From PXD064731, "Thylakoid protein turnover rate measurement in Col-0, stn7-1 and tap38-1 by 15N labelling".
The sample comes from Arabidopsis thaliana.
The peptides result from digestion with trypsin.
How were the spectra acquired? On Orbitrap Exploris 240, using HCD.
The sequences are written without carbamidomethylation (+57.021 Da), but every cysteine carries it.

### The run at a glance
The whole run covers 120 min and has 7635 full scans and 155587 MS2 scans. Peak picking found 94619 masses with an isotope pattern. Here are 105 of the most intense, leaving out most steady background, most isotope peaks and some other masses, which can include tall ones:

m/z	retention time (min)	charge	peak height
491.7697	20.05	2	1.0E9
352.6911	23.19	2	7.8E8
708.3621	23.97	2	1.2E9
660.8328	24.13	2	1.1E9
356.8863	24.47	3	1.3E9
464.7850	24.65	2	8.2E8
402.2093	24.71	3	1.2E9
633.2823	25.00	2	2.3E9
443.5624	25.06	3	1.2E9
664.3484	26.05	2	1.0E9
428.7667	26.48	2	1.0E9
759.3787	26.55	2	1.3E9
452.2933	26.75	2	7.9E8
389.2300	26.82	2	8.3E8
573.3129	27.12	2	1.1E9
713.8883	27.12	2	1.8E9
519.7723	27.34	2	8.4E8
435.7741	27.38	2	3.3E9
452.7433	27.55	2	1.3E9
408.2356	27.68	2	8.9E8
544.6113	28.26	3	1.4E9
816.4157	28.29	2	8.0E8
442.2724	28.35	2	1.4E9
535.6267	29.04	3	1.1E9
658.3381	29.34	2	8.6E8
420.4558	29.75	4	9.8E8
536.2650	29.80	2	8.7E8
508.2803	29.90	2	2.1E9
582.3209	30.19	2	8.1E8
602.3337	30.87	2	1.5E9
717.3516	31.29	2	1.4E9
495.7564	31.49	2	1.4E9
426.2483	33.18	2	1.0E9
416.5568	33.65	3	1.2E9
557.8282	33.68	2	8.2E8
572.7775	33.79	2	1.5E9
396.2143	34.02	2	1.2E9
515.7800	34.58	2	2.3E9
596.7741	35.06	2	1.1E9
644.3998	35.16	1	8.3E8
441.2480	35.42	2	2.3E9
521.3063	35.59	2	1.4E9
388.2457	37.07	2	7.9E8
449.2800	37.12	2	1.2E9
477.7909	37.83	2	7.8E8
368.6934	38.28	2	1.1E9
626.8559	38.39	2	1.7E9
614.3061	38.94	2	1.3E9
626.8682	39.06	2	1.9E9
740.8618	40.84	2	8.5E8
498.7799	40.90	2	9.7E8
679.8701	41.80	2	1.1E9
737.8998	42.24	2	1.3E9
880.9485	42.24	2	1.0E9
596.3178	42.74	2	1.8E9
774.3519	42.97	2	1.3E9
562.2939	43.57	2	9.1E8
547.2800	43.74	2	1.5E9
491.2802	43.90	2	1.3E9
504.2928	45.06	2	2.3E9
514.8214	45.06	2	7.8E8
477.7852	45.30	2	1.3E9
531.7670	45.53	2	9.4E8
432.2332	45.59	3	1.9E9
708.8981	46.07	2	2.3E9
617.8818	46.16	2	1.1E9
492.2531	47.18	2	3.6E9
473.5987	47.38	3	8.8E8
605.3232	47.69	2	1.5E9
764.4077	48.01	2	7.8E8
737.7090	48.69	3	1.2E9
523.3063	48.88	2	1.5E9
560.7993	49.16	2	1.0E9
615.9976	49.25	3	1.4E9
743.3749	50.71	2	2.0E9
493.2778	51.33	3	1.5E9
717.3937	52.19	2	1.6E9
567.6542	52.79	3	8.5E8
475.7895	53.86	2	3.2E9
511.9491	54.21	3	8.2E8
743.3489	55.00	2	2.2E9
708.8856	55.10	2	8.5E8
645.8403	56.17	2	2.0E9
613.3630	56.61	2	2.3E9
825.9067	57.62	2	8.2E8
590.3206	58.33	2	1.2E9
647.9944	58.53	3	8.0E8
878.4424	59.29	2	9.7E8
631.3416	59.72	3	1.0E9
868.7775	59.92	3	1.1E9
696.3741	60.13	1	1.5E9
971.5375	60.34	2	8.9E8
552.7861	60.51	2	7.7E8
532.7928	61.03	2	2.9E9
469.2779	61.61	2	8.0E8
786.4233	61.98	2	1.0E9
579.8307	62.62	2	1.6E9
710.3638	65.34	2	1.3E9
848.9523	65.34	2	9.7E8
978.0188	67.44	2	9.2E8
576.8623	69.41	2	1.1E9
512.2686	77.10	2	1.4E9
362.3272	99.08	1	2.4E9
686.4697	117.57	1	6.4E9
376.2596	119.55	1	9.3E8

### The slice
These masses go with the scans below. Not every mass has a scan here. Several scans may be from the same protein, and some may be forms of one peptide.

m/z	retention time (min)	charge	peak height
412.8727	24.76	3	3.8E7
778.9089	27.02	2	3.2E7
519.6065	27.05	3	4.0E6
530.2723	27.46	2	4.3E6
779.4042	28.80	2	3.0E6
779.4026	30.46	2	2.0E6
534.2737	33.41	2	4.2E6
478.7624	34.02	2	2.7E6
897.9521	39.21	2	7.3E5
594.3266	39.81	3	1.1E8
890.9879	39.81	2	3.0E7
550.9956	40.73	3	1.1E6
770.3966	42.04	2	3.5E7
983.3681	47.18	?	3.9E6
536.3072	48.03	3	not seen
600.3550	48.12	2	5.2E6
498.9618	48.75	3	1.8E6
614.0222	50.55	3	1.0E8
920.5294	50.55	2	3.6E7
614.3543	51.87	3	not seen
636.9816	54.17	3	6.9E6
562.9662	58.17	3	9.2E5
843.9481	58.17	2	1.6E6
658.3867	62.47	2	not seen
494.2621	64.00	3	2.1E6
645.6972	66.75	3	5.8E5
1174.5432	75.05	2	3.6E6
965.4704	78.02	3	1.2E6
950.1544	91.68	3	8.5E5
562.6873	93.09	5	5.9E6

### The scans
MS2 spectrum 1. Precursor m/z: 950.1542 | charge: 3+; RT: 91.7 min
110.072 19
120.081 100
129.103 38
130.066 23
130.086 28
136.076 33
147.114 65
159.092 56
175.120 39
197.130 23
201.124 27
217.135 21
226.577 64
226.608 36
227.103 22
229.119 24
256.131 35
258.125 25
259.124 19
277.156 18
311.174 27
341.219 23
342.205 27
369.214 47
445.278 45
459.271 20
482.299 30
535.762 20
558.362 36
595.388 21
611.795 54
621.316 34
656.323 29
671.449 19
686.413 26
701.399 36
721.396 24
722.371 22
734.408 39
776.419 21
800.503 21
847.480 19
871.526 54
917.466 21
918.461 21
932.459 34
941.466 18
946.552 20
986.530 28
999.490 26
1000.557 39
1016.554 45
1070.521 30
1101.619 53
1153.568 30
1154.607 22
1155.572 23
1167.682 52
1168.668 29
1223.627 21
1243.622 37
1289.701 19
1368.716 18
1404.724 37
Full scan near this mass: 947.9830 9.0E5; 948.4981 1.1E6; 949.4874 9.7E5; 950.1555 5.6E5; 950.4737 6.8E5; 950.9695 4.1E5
Peak labels: y1-H2O (129.10), y1-NH3 (130.09), y1 (147.11), b3 (256.13), a4 (341.22), b4 (369.21), y4 (445.28), b5 (482.30), y5 (558.36), b6 (595.39), y6 (671.45), y8 (871.53), b9 (999.49), b10 (1070.52), y10 (1101.62), b11-H2O (1153.57), y12 (1289.70), y13 (1404.72)
Proposed sequence: SPAILLCDEATSALDSTTEAEILNALK isolated at M+2
Confidence in the match: almost certain, 99%

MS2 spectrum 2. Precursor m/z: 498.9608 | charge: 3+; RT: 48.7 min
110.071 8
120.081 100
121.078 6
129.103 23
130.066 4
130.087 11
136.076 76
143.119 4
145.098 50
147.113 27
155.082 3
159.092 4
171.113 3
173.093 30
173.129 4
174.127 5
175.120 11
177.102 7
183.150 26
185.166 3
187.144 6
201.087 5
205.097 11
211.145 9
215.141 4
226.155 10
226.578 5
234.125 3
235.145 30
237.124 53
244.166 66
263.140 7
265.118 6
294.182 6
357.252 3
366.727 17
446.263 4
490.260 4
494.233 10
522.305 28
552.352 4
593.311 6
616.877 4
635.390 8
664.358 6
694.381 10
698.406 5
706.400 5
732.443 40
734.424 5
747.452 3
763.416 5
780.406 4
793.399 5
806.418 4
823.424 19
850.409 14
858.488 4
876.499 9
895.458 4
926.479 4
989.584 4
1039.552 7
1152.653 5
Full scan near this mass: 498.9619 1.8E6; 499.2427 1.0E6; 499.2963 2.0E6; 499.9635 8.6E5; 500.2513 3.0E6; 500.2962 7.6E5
Peak labels: Imm-H (110.07), y1-H2O (129.10), y1-NH3 (130.09), Imm-Y (136.08), y1 (147.11), y2-H2O (226.16), a2 (235.15), y2 (244.17), b2 (263.14), y3 (357.25), y11(2+) (552.35), y12(2+) (616.88), y13(2+) (698.41)
Proposed sequence: VYEGGLHVLGIIPK
Confidence in the match: highly likely, 90%

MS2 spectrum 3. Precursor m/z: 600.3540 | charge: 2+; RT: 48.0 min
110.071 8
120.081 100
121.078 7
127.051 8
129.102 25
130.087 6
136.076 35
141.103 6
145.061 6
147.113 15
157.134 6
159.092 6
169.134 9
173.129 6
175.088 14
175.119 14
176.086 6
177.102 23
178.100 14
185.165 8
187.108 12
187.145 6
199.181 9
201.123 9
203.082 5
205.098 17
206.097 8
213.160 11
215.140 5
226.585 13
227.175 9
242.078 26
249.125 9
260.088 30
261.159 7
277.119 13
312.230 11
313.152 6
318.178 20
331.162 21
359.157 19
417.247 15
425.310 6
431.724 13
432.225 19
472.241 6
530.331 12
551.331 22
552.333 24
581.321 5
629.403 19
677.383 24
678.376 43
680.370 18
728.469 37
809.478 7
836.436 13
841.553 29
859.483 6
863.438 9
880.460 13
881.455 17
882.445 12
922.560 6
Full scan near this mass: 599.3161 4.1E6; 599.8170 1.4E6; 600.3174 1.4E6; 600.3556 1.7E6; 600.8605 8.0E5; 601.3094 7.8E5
Peak labels: b2-H2O (127.05), y1-H2O (129.10), y1-NH3 (130.09), b2 (145.06), y1 (147.11), b3-H2O (242.08), b3 (260.09), y2 (261.16), internal-VIV (312.23), y3 (318.18), a4 (331.16), b4 (359.16), y4 (417.25), internal-IVVL (425.31), b5 (472.24), y5 (530.33), y6 (629.40), y7 (728.47), y8 (841.55)
Proposed sequence: GSDVIVVLVGNK
Confidence in the match: almost certain, 99%

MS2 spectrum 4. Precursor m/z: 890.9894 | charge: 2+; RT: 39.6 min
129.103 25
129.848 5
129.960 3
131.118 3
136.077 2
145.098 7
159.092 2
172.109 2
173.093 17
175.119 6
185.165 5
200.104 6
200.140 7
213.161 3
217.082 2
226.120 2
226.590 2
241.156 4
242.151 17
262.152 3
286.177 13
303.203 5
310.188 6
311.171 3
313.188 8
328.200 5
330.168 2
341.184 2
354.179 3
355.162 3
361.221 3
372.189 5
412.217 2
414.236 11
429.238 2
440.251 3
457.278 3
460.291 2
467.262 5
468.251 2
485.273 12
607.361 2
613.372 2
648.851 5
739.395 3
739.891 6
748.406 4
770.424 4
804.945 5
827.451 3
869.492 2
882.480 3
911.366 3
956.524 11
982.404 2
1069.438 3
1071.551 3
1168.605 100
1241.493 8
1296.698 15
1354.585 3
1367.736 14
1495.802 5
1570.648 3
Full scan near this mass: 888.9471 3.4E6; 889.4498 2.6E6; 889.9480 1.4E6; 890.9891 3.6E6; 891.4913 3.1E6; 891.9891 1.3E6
Peak labels: Imm-Y (136.08), a2 (145.10), internal-QA-CO (172.11), b2 (173.09), y1 (175.12), internal-QA (200.10), internal-AK (200.14), internal-IQ (242.15), y2 (262.15), b3 (286.18), internal-AIQ (313.19), internal-QAK (328.20), internal-KPD (341.18), y3 (361.22), internal-AKPD (412.22), b4 (414.24), a5 (457.28), y4 (460.29), b5-H2O (467.26), b5-NH3 (468.25), b5 (485.27), y5 (607.36), b6 (613.37), y11(2+) (648.85), y13-H2O(2+) (739.40), y13-NH3(2+) (739.89), y13(2+) (748.41), y6 (770.42), y14(2+) (804.95), y7 (869.49), prec-NH3(2+) (882.48), y8 (956.52), y9 (1071.55), y10 (1168.61), y11 (1296.70), y12 (1367.74), y13 (1495.80)
Proposed sequence: TAIQAKPDSVYFVVSR
Confidence in the match: almost certain, 99%
Looks chimeric with: VISELGDSAFEDQCGR (2+, m/z 891.91): b2 (213.16), b4 (429.24), y7 (911.37), y8 (982.40), y9 (1069.44), y11 (1241.49), y14 (1570.65)

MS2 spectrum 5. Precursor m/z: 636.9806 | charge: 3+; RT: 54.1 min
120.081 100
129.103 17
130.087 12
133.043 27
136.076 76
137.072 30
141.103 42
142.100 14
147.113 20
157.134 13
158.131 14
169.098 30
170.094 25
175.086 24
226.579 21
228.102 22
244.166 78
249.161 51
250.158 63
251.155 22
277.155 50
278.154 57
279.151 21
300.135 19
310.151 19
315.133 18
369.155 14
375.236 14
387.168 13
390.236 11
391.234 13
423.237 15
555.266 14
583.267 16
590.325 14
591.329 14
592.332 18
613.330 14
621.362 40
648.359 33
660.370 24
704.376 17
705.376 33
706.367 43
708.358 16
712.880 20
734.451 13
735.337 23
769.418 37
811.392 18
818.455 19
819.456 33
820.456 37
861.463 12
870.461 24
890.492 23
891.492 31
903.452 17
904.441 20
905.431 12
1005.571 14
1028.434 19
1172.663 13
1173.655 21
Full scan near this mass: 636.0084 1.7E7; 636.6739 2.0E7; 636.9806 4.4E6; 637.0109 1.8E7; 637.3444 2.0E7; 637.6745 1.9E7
Peak labels: Imm-F (120.08), y1-H2O (129.10), y1-NH3 (130.09), Imm-C(cam) (133.04), Imm-Y (136.08), y1 (147.11), y2 (244.17), b3 (310.15), b4 (423.24), b5 (583.27), y5 (621.36), y6 (734.45), b9 (1028.43)
Proposed sequence: ATHICLDCGFIYTLPK
Confidence in the match: almost certain, 99%

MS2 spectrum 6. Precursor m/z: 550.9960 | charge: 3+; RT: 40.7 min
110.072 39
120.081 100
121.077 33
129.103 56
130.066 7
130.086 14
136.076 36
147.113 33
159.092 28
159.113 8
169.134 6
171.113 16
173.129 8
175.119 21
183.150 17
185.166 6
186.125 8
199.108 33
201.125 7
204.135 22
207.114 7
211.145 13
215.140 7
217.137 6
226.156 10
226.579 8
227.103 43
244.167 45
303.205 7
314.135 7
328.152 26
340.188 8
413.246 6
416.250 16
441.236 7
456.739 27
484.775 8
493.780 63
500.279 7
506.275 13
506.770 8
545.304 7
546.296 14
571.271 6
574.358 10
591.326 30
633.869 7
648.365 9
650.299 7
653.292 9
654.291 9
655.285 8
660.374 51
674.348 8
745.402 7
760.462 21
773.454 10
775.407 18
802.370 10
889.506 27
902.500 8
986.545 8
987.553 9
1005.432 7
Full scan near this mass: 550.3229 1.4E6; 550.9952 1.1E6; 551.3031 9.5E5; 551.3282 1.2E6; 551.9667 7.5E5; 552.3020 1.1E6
Peak labels: Imm-H (110.07), b2-NH3(2+) (120.08), y1-H2O (129.10), y1-NH3 (130.09), Imm-Y (136.08), y1 (147.11), y2-H2O (226.16), y2 (244.17), b8(2+) (456.74), b9(2+) (506.28), b11(2+) (591.33), b7 (775.41)
Proposed sequence: RVYEGGLHVLGIIPK
Confidence in the match: highly likely, 90%

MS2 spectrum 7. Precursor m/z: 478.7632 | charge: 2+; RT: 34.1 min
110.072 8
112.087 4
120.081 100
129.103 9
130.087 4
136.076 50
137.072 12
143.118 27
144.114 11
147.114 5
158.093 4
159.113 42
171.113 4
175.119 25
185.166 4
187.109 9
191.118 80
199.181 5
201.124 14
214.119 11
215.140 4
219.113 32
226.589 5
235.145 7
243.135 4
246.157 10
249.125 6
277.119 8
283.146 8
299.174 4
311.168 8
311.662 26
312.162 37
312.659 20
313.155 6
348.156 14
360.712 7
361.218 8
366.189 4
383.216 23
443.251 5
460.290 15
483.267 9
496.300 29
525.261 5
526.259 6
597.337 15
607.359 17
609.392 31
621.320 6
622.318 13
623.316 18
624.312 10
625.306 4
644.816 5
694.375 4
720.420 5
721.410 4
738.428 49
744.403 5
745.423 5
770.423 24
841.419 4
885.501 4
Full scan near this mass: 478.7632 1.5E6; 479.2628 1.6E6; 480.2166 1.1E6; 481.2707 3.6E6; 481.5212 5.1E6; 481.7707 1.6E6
Against scan 4, the neutral mass is about 824.45 Da lighter. The peaks in common include scan 4's y1, y3, y4, y5 and y6.
Peak labels: Imm-R-NH3 (112.09), Imm-F (120.08), Imm-Y (136.08), y1-NH3 (158.09), a2 (159.11), y1 (175.12), b2 (187.11), y3 (361.22), y4 (460.29), y5 (607.36), y6 (770.42)
Proposed sequence: SVYFVVSR
Confidence in the match: more likely than not, 80%

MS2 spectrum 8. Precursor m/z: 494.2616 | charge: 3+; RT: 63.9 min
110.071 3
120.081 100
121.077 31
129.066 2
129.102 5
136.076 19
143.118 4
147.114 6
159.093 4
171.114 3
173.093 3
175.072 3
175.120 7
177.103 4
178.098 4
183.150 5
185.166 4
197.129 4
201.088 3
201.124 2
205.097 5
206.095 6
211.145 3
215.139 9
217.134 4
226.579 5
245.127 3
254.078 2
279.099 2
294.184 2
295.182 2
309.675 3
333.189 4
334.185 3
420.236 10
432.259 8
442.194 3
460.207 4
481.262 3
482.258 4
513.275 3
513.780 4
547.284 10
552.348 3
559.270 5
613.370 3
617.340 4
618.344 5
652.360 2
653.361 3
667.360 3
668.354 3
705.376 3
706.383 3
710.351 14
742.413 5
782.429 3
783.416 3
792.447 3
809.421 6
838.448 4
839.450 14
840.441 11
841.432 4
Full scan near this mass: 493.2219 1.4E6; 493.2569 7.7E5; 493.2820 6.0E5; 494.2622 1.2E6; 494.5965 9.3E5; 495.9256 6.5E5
Peak labels: Imm-Y (136.08), a2 (175.07), y1 (175.12), y2-NH3 (245.13), y3 (333.19), y4 (432.26), b5-H2O (442.19), b5 (460.21), y5 (547.28), b6 (559.27), y6 (710.35), y7 (809.42)
Proposed sequence: DSSVAVIVYDVASR
Confidence in the match: almost certain, 99%

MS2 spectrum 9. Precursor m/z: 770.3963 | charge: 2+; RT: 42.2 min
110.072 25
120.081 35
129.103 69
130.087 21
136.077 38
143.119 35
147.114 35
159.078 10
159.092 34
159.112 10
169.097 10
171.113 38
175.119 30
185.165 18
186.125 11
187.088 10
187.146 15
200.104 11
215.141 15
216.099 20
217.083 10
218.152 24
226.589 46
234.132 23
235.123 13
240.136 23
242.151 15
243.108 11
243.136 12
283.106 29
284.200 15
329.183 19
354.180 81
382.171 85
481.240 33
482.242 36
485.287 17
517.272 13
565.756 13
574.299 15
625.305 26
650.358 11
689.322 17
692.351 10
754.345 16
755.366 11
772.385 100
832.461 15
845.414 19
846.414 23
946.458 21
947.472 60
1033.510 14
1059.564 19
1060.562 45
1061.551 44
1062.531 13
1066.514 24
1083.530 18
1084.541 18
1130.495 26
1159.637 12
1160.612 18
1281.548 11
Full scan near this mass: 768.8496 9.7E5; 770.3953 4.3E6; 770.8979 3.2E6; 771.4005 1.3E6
Peak labels: y1-H2O (129.10), y1-NH3 (130.09), y1 (147.11), y2 (218.15), internal-GNA (243.11), b4 (283.11), a5 (354.18), b5 (382.17), b6 (481.24), y6 (517.27), y7 (574.30), y8 (689.32), y10 (845.41), y11 (946.46), y12 (1059.56), b13-H2O (1062.53)
Proposed sequence: (pyro)-QGGGVVITGVDGGGNAAK
Confidence in the match: almost certain, 99%

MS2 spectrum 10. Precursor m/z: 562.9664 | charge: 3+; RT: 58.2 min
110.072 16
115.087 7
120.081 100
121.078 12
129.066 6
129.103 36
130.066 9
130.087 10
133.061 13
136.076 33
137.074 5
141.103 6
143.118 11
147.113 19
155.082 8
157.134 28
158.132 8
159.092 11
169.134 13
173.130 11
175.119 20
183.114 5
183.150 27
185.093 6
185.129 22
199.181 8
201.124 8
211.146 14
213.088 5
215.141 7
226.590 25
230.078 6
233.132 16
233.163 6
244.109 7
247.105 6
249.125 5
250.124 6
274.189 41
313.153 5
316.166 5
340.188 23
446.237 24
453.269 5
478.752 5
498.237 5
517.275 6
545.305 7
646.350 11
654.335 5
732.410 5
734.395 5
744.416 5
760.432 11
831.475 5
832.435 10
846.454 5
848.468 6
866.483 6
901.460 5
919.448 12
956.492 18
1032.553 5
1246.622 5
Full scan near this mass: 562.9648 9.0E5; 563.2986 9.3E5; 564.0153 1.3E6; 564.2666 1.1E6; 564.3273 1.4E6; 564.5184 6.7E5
Peak labels: a2 (157.13), y1 (175.12), b2 (185.13), y2 (274.19), b3 (316.17), internal-PIE (340.19), y4 (446.24), internal-PIEI (453.27), y5 (545.31), y6 (646.35), y9 (919.45)
Proposed sequence: ALMPIEISGETVGDVR
Confidence in the match: almost certain, 99%

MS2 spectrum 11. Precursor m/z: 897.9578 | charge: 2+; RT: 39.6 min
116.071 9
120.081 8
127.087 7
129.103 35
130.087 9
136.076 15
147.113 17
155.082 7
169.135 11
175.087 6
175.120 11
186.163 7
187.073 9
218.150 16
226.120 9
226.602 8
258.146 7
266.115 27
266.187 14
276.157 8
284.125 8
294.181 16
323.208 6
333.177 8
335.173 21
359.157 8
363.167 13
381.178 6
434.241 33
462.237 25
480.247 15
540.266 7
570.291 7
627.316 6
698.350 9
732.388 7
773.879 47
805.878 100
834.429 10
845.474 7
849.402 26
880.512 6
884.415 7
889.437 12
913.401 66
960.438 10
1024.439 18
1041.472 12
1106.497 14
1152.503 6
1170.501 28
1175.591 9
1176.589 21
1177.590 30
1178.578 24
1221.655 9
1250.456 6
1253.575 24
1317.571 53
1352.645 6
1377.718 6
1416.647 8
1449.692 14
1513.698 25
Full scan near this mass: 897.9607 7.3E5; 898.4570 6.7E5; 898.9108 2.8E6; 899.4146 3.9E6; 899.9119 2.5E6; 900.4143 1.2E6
Peak labels: Imm-F (120.08), y1-H2O (129.10), y1-NH3 (130.09), y1 (147.11), y2 (218.15), b2-H2O (226.12), y3 (333.18), b3 (359.16), y7 (732.39), y8 (845.47), prec-NH3(2+) (889.44), y11 (1221.66)
Proposed sequence: DKDSQTFQLSQALDAK
Confidence in the match: highly likely, 90%
Looks chimeric with: EGPPVFEQPEM(ox)TYEK (2+, m/z 898.90): b2 (187.07), y2 (276.16), b3 (284.13), b4 (381.18), b5 (480.25), y4 (540.27), b6 (627.32), b8 (884.42), y7 (913.40), y9 (1170.50), y10 (1317.57), y12 (1513.70)

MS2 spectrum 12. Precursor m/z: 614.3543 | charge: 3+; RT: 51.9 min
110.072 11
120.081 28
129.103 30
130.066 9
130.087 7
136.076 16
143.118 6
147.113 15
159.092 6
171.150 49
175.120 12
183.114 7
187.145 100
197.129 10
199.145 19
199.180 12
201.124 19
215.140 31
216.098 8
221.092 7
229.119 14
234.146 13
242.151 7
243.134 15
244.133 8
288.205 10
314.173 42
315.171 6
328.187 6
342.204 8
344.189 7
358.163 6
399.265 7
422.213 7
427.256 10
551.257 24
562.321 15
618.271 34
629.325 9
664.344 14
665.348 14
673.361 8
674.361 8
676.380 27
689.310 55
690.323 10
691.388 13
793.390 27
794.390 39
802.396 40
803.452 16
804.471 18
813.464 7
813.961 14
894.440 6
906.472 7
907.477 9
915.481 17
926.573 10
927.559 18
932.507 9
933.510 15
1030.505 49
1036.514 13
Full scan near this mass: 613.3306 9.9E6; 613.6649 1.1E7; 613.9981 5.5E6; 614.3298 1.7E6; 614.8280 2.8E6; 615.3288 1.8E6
Peak labels: y1-H2O (129.10), y1-NH3 (130.09), y1 (147.11), a2 (187.15), b2-H2O (197.13), b2 (215.14), y3-NH3 (315.17), y15(2+) (813.46), y15(2+) iso1 (813.96), y9 (926.57)
Proposed sequence: TIEVEVDKPLGLTLGQK isolated at M+1
Confidence in the match: less likely, 30%

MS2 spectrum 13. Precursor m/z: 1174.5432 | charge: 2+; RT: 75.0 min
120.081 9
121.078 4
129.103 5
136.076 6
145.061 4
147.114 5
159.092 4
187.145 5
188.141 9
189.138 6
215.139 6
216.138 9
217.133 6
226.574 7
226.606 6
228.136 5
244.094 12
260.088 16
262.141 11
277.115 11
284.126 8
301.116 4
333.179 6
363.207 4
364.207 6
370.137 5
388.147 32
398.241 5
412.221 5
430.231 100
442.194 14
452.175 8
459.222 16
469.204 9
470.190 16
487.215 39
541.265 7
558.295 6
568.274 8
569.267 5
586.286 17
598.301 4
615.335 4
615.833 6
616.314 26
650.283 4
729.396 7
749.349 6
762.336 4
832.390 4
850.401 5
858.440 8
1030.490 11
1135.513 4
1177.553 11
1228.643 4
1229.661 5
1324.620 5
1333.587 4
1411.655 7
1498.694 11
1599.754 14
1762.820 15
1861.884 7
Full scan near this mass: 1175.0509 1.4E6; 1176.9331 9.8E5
Peak labels: Imm-F (120.08), y1-H2O (129.10), Imm-Y (136.08), b2 (145.06), y1 (147.11), Imm-W (159.09), internal-QV (228.14), internal-DQ (244.09), b3 (260.09), y2 (262.14), internal-PAD (284.13), internal-GDQ (301.12), y3 (333.18), b4-H2O (370.14), b4 (388.15), y4-H2O (412.22), y4 (430.23), a5 (459.22), b5-H2O (469.20), b5-NH3 (470.19), b5 (487.22), a6 (558.30), b6-H2O (568.27), b6-NH3 (569.27), b6 (586.29), y5-H2O (598.30), y5 (616.31), y6 (729.40), b7 (749.35), b8-H2O (832.39), b8 (850.40), y7 (858.44), y9 (1030.49), y10 (1177.55), y11 (1324.62), y12 (1411.66), y13 (1498.69), y14 (1599.75), y15 (1762.82), y16 (1861.88)
Proposed sequence: SGDQVVYTSSFFGDELWPADK
Confidence in the match: almost certain, 99%

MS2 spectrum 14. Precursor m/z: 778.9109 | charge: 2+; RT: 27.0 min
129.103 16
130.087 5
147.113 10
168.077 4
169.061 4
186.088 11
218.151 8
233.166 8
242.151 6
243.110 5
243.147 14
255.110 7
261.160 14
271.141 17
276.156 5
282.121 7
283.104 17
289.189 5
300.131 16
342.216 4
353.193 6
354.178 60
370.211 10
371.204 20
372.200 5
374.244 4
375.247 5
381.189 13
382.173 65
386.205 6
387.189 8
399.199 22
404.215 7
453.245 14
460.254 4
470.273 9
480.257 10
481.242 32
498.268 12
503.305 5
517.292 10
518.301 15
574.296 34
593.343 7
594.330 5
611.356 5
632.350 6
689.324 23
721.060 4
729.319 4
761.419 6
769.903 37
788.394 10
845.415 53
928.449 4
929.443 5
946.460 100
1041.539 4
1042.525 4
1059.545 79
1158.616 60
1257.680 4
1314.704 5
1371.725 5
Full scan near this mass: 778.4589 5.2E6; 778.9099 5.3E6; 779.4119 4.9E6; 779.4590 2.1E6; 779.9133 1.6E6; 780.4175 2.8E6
Relative to scan 9, this peptide measures about 17.03 Da heavier. Recurring here: that scan's y1, y2, y7, y8, y10, y11 and y12. Shifted by that mass: that scan's b4 to 300.13, b5 to 399.20, b6 to 498.27.
Peak labels: y1-H2O (129.10), y1-NH3 (130.09), y1 (147.11), b2-H2O (168.08), b2-NH3 (169.06), b2 (186.09), y2 (218.15), b3 (243.11), internal-GGGV (271.14), b4-H2O (282.12), b4-NH3 (283.10), y3 (289.19), b4 (300.13), a5 (371.20), b5-H2O (381.19), b5-NH3 (382.17), y4-NH3 (386.21), b5 (399.20), y5 (460.25), a6 (470.27), b6-H2O (480.26), b6-NH3 (481.24), b6 (498.27), y7 (574.30), b7-H2O (593.34), b7-NH3 (594.33), b7 (611.36), y8 (689.32), prec-H2O(2+) (769.90), y9 (788.39), y10 (845.42), y11-H2O (928.45), y11-NH3 (929.44), y11 (946.46), y12-H2O (1041.54), y12-NH3 (1042.53), y12 (1059.55), y13 (1158.62), y14 (1257.68), y15 (1314.70), y16 (1371.73)
Proposed sequence: QGGGVVITGVDGGGNAAK
Confidence in the match: almost certain, 99%

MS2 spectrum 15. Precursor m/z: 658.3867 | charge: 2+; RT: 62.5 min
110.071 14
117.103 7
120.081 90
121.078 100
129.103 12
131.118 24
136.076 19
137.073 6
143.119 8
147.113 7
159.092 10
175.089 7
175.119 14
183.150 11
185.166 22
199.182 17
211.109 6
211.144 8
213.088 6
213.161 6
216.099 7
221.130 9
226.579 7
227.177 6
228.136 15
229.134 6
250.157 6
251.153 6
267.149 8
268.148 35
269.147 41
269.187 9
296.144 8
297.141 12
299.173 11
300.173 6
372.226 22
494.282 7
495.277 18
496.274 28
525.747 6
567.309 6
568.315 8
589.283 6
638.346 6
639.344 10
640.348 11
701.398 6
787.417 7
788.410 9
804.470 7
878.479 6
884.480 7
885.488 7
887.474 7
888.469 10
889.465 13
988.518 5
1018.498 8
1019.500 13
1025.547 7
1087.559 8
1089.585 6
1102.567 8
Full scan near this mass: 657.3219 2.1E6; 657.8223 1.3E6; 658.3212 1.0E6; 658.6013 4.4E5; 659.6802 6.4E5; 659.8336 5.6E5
Peak labels: Imm-F (120.08), y1-H2O (129.10), y1 (147.11), a2 (199.18), b2 (227.18), y4 (372.23), y8 (804.47)
Proposed sequence: ILDGISFVVPAGK
Confidence in the match: highly likely, 90%

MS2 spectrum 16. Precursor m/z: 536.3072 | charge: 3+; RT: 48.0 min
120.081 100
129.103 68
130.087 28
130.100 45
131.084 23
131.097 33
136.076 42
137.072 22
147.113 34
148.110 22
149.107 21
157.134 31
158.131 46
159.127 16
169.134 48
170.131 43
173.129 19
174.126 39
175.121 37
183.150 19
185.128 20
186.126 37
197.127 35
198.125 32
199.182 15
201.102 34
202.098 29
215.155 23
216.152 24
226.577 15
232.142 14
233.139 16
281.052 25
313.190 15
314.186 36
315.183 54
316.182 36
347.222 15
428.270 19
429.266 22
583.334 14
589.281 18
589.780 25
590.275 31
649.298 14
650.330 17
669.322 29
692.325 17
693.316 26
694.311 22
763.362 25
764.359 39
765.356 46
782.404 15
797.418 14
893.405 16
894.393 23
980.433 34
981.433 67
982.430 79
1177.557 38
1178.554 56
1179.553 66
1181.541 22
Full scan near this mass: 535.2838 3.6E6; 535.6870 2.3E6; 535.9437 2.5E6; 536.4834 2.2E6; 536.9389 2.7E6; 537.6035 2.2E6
Peak labels: Imm-F (120.08), y1 (175.12), y2 (232.14)
Proposed sequence: QVGNAVPPPLAFALGR
Confidence in the match: about even, 50%

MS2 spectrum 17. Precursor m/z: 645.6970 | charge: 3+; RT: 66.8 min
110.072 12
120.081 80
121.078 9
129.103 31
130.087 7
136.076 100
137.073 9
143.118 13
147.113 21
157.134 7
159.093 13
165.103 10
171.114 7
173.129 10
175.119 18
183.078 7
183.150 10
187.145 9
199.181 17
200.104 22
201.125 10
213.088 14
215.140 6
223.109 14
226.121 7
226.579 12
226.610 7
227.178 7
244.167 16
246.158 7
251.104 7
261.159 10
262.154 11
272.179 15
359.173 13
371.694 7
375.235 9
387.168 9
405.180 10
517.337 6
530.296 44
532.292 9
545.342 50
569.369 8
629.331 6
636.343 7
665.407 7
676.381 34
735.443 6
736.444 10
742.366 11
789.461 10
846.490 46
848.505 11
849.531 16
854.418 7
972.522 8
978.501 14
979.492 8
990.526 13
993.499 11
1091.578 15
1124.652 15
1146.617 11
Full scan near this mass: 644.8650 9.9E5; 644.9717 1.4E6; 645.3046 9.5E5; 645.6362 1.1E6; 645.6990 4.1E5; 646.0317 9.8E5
Peak labels: Imm-Y (136.08), y1 (175.12), y2 (262.15), internal-GLMG (359.17), y3 (375.24), y5 (545.34), b5 (569.37), y6 (676.38), b7 (789.46), y8 (846.49), b10-H2O (972.52), b10 (990.53), b12 (1146.62)
Proposed sequence: KIDLVYGGGSVGLMGLISR
Confidence in the match: almost certain, 99%

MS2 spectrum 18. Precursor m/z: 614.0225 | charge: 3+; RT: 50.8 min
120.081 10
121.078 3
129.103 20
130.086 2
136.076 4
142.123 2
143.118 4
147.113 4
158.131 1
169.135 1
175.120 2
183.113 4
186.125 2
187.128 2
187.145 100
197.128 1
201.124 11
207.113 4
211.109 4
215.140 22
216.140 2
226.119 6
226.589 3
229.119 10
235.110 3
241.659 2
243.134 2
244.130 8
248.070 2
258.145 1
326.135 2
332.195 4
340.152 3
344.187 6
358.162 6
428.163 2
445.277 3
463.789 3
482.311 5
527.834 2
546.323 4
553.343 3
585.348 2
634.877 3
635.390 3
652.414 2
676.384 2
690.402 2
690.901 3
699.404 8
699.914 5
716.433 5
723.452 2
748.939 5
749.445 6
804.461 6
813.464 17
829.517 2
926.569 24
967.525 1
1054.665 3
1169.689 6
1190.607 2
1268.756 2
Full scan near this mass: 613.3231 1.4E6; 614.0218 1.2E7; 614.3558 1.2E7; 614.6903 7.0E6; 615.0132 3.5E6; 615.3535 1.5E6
Peak labels: y1-H2O (129.10), y1-NH3 (130.09), y1 (147.11), a2 (187.15), b2-H2O (197.13), internal-EV-CO (201.12), internal-EV-H2O (211.11), b2 (215.14), b2 iso1 (216.14), internal-EV (229.12), internal-IE (243.13), internal-DK (244.13), y2-NH3 (258.15), y3 (332.20), internal-EVE-H2O (340.15), b3 (344.19), internal-EVE (358.16), y4 (445.28), y9(2+) (463.79), y10(2+) (527.83), y5 (546.32), y11(2+) (585.35), y12(2+) (634.88), y13-H2O(2+) (690.40), y13-NH3(2+) (690.90), y13(2+) (699.40), y7 (716.43), y14(2+) (748.94), y14(2+) iso1 (749.45), y15-H2O(2+) (804.46), y15(2+) (813.46), y8 (829.52), y9 (926.57), y10 (1054.67), y11 (1169.69), y12 (1268.76)
Proposed sequence: TIEVEVDKPLGLTLGQK
Confidence in the match: almost certain, 99%

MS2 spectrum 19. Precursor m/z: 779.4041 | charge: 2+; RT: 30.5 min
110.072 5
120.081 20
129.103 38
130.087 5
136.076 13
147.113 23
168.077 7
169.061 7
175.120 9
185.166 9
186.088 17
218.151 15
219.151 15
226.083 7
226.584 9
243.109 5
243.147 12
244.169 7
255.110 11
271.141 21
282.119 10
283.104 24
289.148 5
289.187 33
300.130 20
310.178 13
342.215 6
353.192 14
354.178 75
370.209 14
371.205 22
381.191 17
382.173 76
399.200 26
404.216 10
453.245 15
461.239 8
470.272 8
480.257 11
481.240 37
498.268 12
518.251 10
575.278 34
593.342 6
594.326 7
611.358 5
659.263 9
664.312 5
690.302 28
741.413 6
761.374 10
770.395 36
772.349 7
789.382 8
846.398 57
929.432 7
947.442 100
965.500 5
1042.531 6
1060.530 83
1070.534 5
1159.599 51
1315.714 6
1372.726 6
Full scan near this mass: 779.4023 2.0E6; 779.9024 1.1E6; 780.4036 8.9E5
Compared with scan 14, the neutral mass is about 0.99 Da heavier. The peaks in common include scan 14's b3, b4, b5, b6, b7, y1, y2 and y3. Shifted by that mass: scan 14's y5 to 461.24, y7 to 575.28, y8 to 690.30, y9 to 789.38, y10 to 846.40.
Peak labels: y1-H2O (129.10), y1-NH3 (130.09), y1 (147.11), b2-H2O (168.08), b2-NH3 (169.06), b2 (186.09), y2 (218.15), b3-NH3 (226.08), b3 (243.11), internal-GGGV (271.14), b4-H2O (282.12), b4-NH3 (283.10), y3 (289.19), b4 (300.13), a5 (371.21), b5-H2O (381.19), b5-NH3 (382.17), b5 (399.20), y4 (404.22), y5 (461.24), a6 (470.27), b6-H2O (480.26), b6-NH3 (481.24), b6 (498.27), y6 (518.25), y7 (575.28), b7-H2O (593.34), b7-NH3 (594.33), b7 (611.36), y8 (690.30), prec-H2O(2+) (770.40), y9-NH3 (772.35), y9 (789.38), y10 (846.40), y11-H2O (929.43), y11 (947.44), b11-H2O (965.50), y12-H2O (1042.53), y12 (1060.53), y13 (1159.60), y16 (1372.73)
Proposed sequence: QGGGVVITGVDGGGN(deam)AAK
Confidence in the match: almost certain, 99%

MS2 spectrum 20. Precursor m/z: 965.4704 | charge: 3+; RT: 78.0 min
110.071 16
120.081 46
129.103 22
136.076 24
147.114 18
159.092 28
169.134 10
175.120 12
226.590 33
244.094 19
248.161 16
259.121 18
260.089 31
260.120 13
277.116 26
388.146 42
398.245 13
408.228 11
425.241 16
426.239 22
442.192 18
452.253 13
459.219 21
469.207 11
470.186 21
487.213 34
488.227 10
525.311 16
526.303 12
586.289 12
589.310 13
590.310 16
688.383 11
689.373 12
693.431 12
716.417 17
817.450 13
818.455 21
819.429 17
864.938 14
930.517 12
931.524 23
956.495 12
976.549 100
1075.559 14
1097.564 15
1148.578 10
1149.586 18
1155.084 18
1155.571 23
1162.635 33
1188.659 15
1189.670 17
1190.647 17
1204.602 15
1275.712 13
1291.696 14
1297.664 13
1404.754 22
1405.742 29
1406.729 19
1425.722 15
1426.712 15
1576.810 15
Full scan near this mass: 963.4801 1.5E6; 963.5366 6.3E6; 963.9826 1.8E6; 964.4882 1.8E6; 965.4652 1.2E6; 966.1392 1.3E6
Compared with scan 13, this peptide measures about 546.32 Da heavier. Recurring here: scan 13's b3, b4, b5, b6 and y1. Moved by the same mass: scan 13's y4 to 976.55 (y9 here), y5 to 1162.64 (y10 here), y6 to 1275.71 (y11 here), y7 to 1404.75 (y12 here), y9 to 1576.81 (y14 here).
Peak labels: Imm-F (120.08), y1-H2O (129.10), Imm-Y (136.08), y1 (147.11), Imm-W (159.09), internal-DQ (244.09), y2 (248.16), b3 (260.09), b4 (388.15), y4 (452.25), a5 (459.22), b5-H2O (469.21), b5-NH3 (470.19), b5 (487.21), b6 (586.29), y6 (693.43), y9 (976.55), y10 (1162.64), y21(2+) (1204.60), y11 (1275.71), y12 (1404.75), y14 (1576.81)
Proposed sequence: SGDQVVYTSSFFGDELWPADKLGFTK
Confidence in the match: almost certain, 99%

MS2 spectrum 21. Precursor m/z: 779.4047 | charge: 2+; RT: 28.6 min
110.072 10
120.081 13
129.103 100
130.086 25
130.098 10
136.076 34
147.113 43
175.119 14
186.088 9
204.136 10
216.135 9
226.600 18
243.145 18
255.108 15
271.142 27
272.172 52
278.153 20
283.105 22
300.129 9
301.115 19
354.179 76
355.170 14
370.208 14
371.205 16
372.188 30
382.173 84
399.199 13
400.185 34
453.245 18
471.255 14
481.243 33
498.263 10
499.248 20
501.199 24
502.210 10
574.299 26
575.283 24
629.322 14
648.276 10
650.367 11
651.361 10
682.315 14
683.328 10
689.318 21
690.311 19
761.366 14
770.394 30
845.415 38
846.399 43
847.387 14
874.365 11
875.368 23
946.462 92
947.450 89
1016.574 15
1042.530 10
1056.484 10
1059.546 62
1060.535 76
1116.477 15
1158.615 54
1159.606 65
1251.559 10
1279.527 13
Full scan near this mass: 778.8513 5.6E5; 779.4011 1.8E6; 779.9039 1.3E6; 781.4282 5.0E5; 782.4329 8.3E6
Relative to scan 14, this peptide measures about 0.99 Da heavier. The peaks in common include scan 14's y1, y7, y8, y10, y11, y12 and y13. Moved by the same mass: scan 14's b4 to 301.12, b5 to 400.19, b6 to 499.25.
Peak labels: y1-H2O (129.10), y1-NH3 (130.09), y1 (147.11), internal-GGGV (271.14), b4-H2O (283.11), internal-GGNA (300.13), b4 (301.12), a5 (372.19), b5-H2O (382.17), b5 (400.19), a6 (471.26), b6-H2O (481.24), b6 (499.25), y7 (574.30), y8 (689.32), y10 (845.42), y11 (946.46), y12-NH3 (1042.53), y12 (1059.55), y13 (1158.62)
Proposed sequence: Q(deam)GGGVVITGVDGGGNAAK
Confidence in the match: highly likely, 85%
Close rivals: QGGGVVITGVDGGGNAAK isolated at M+1, less likely, 10%

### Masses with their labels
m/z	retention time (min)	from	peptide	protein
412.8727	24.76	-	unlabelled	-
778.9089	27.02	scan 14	QGGGVVITGVDGGGNAAK	Rubredoxin family protein (A0A5S9Y595)
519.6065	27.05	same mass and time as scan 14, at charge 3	QGGGVVITGVDGGGNAAK	Rubredoxin family protein (A0A5S9Y595)
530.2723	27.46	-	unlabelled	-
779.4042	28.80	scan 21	Q(deam)GGGVVITGVDGGGNAAK	Rubredoxin family protein (A0A5S9Y595)
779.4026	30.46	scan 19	QGGGVVITGVDGGGN(deam)AAK	Rubredoxin family protein (A0A5S9Y595)
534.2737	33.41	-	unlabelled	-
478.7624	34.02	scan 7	SVYFVVSR (uncertain)	Rubredoxin family protein (A0A5S9Y595), if the peptide is right
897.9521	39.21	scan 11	DKDSQTFQLSQALDAK	Signal recognition particle subunit SRP72 (Q9FXD4)
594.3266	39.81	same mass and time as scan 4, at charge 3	TAIQAKPDSVYFVVSR	Rubredoxin family protein (A0A5S9Y595)
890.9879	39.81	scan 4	TAIQAKPDSVYFVVSR	Rubredoxin family protein (A0A5S9Y595)
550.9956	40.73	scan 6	RVYEGGLHVLGIIPK	LOG8
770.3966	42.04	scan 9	(pyro)-QGGGVVITGVDGGGNAAK	Rubredoxin family protein (A0A5S9Y595)
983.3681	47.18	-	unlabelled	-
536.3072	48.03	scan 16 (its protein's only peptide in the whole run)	QVGNAVPPPLAFALGR (uncertain)	MET3, if the peptide is right (rests on one peptide)
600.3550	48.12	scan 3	GSDVIVVLVGNK	RABH1B
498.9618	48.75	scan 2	VYEGGLHVLGIIPK	LOG8
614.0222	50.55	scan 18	TIEVEVDKPLGLTLGQK	Rubredoxin family protein (A0A5S9Y595)
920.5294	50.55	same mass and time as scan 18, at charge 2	TIEVEVDKPLGLTLGQK	Rubredoxin family protein (A0A5S9Y595)
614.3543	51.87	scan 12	TIEVEVDKPLGLTLGQK isolated at M+1 (only a guess)	Rubredoxin family protein (A0A5S9Y595), if the peptide is right
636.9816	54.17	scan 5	ATHICLDCGFIYTLPK	Rubredoxin family protein (A0A5S9Y595)
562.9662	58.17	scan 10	ALMPIEISGETVGDVR	LOG8
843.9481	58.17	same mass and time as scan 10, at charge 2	ALMPIEISGETVGDVR	LOG8
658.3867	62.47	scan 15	ILDGISFVVPAGK	ABCB25
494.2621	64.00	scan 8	DSSVAVIVYDVASR	RABH1B
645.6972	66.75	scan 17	KIDLVYGGGSVGLMGLISR	LOG8
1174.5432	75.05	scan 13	SGDQVVYTSSFFGDELWPADK	Rubredoxin family protein (A0A5S9Y595)
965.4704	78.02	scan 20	SGDQVVYTSSFFGDELWPADKLGFTK	Rubredoxin family protein (A0A5S9Y595)
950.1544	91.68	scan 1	SPAILLCDEATSALDSTTEAEILNALK isolated at M+2	ABCB25
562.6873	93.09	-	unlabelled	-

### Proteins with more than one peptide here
- Scans 1 and 15: 2 peptides of ABC transporter B family member 25, mitochondrial (ABCB25, Q9LVM1). These scans cover residues 494-506 and 633-659 of its 728 residues.
- Scans 2, 6, 10 and 17: 4 peptides of Cytokinin riboside 5'-monophosphate phosphoribohydrolase LOG8 (LOG8, Q84MC2). These scans cover residues 41-90 of its 216 residues.
- Scans 3 and 8: 2 peptides of Ras-related protein RABH1b (RABH1B, O80501). These scans cover residues 81-94 and 112-123 of its 208 residues.
- Scans 4, 5, 9, 13, 14, 18, 19, 20 and 21: 6 peptides of Rubredoxin family protein (AN1_LOCUS22495, A0A5S9Y595). These scans cover residues 85-119, 124-165 and 195-210 of its 271 residues. Scans 7 and 12 may belong here too.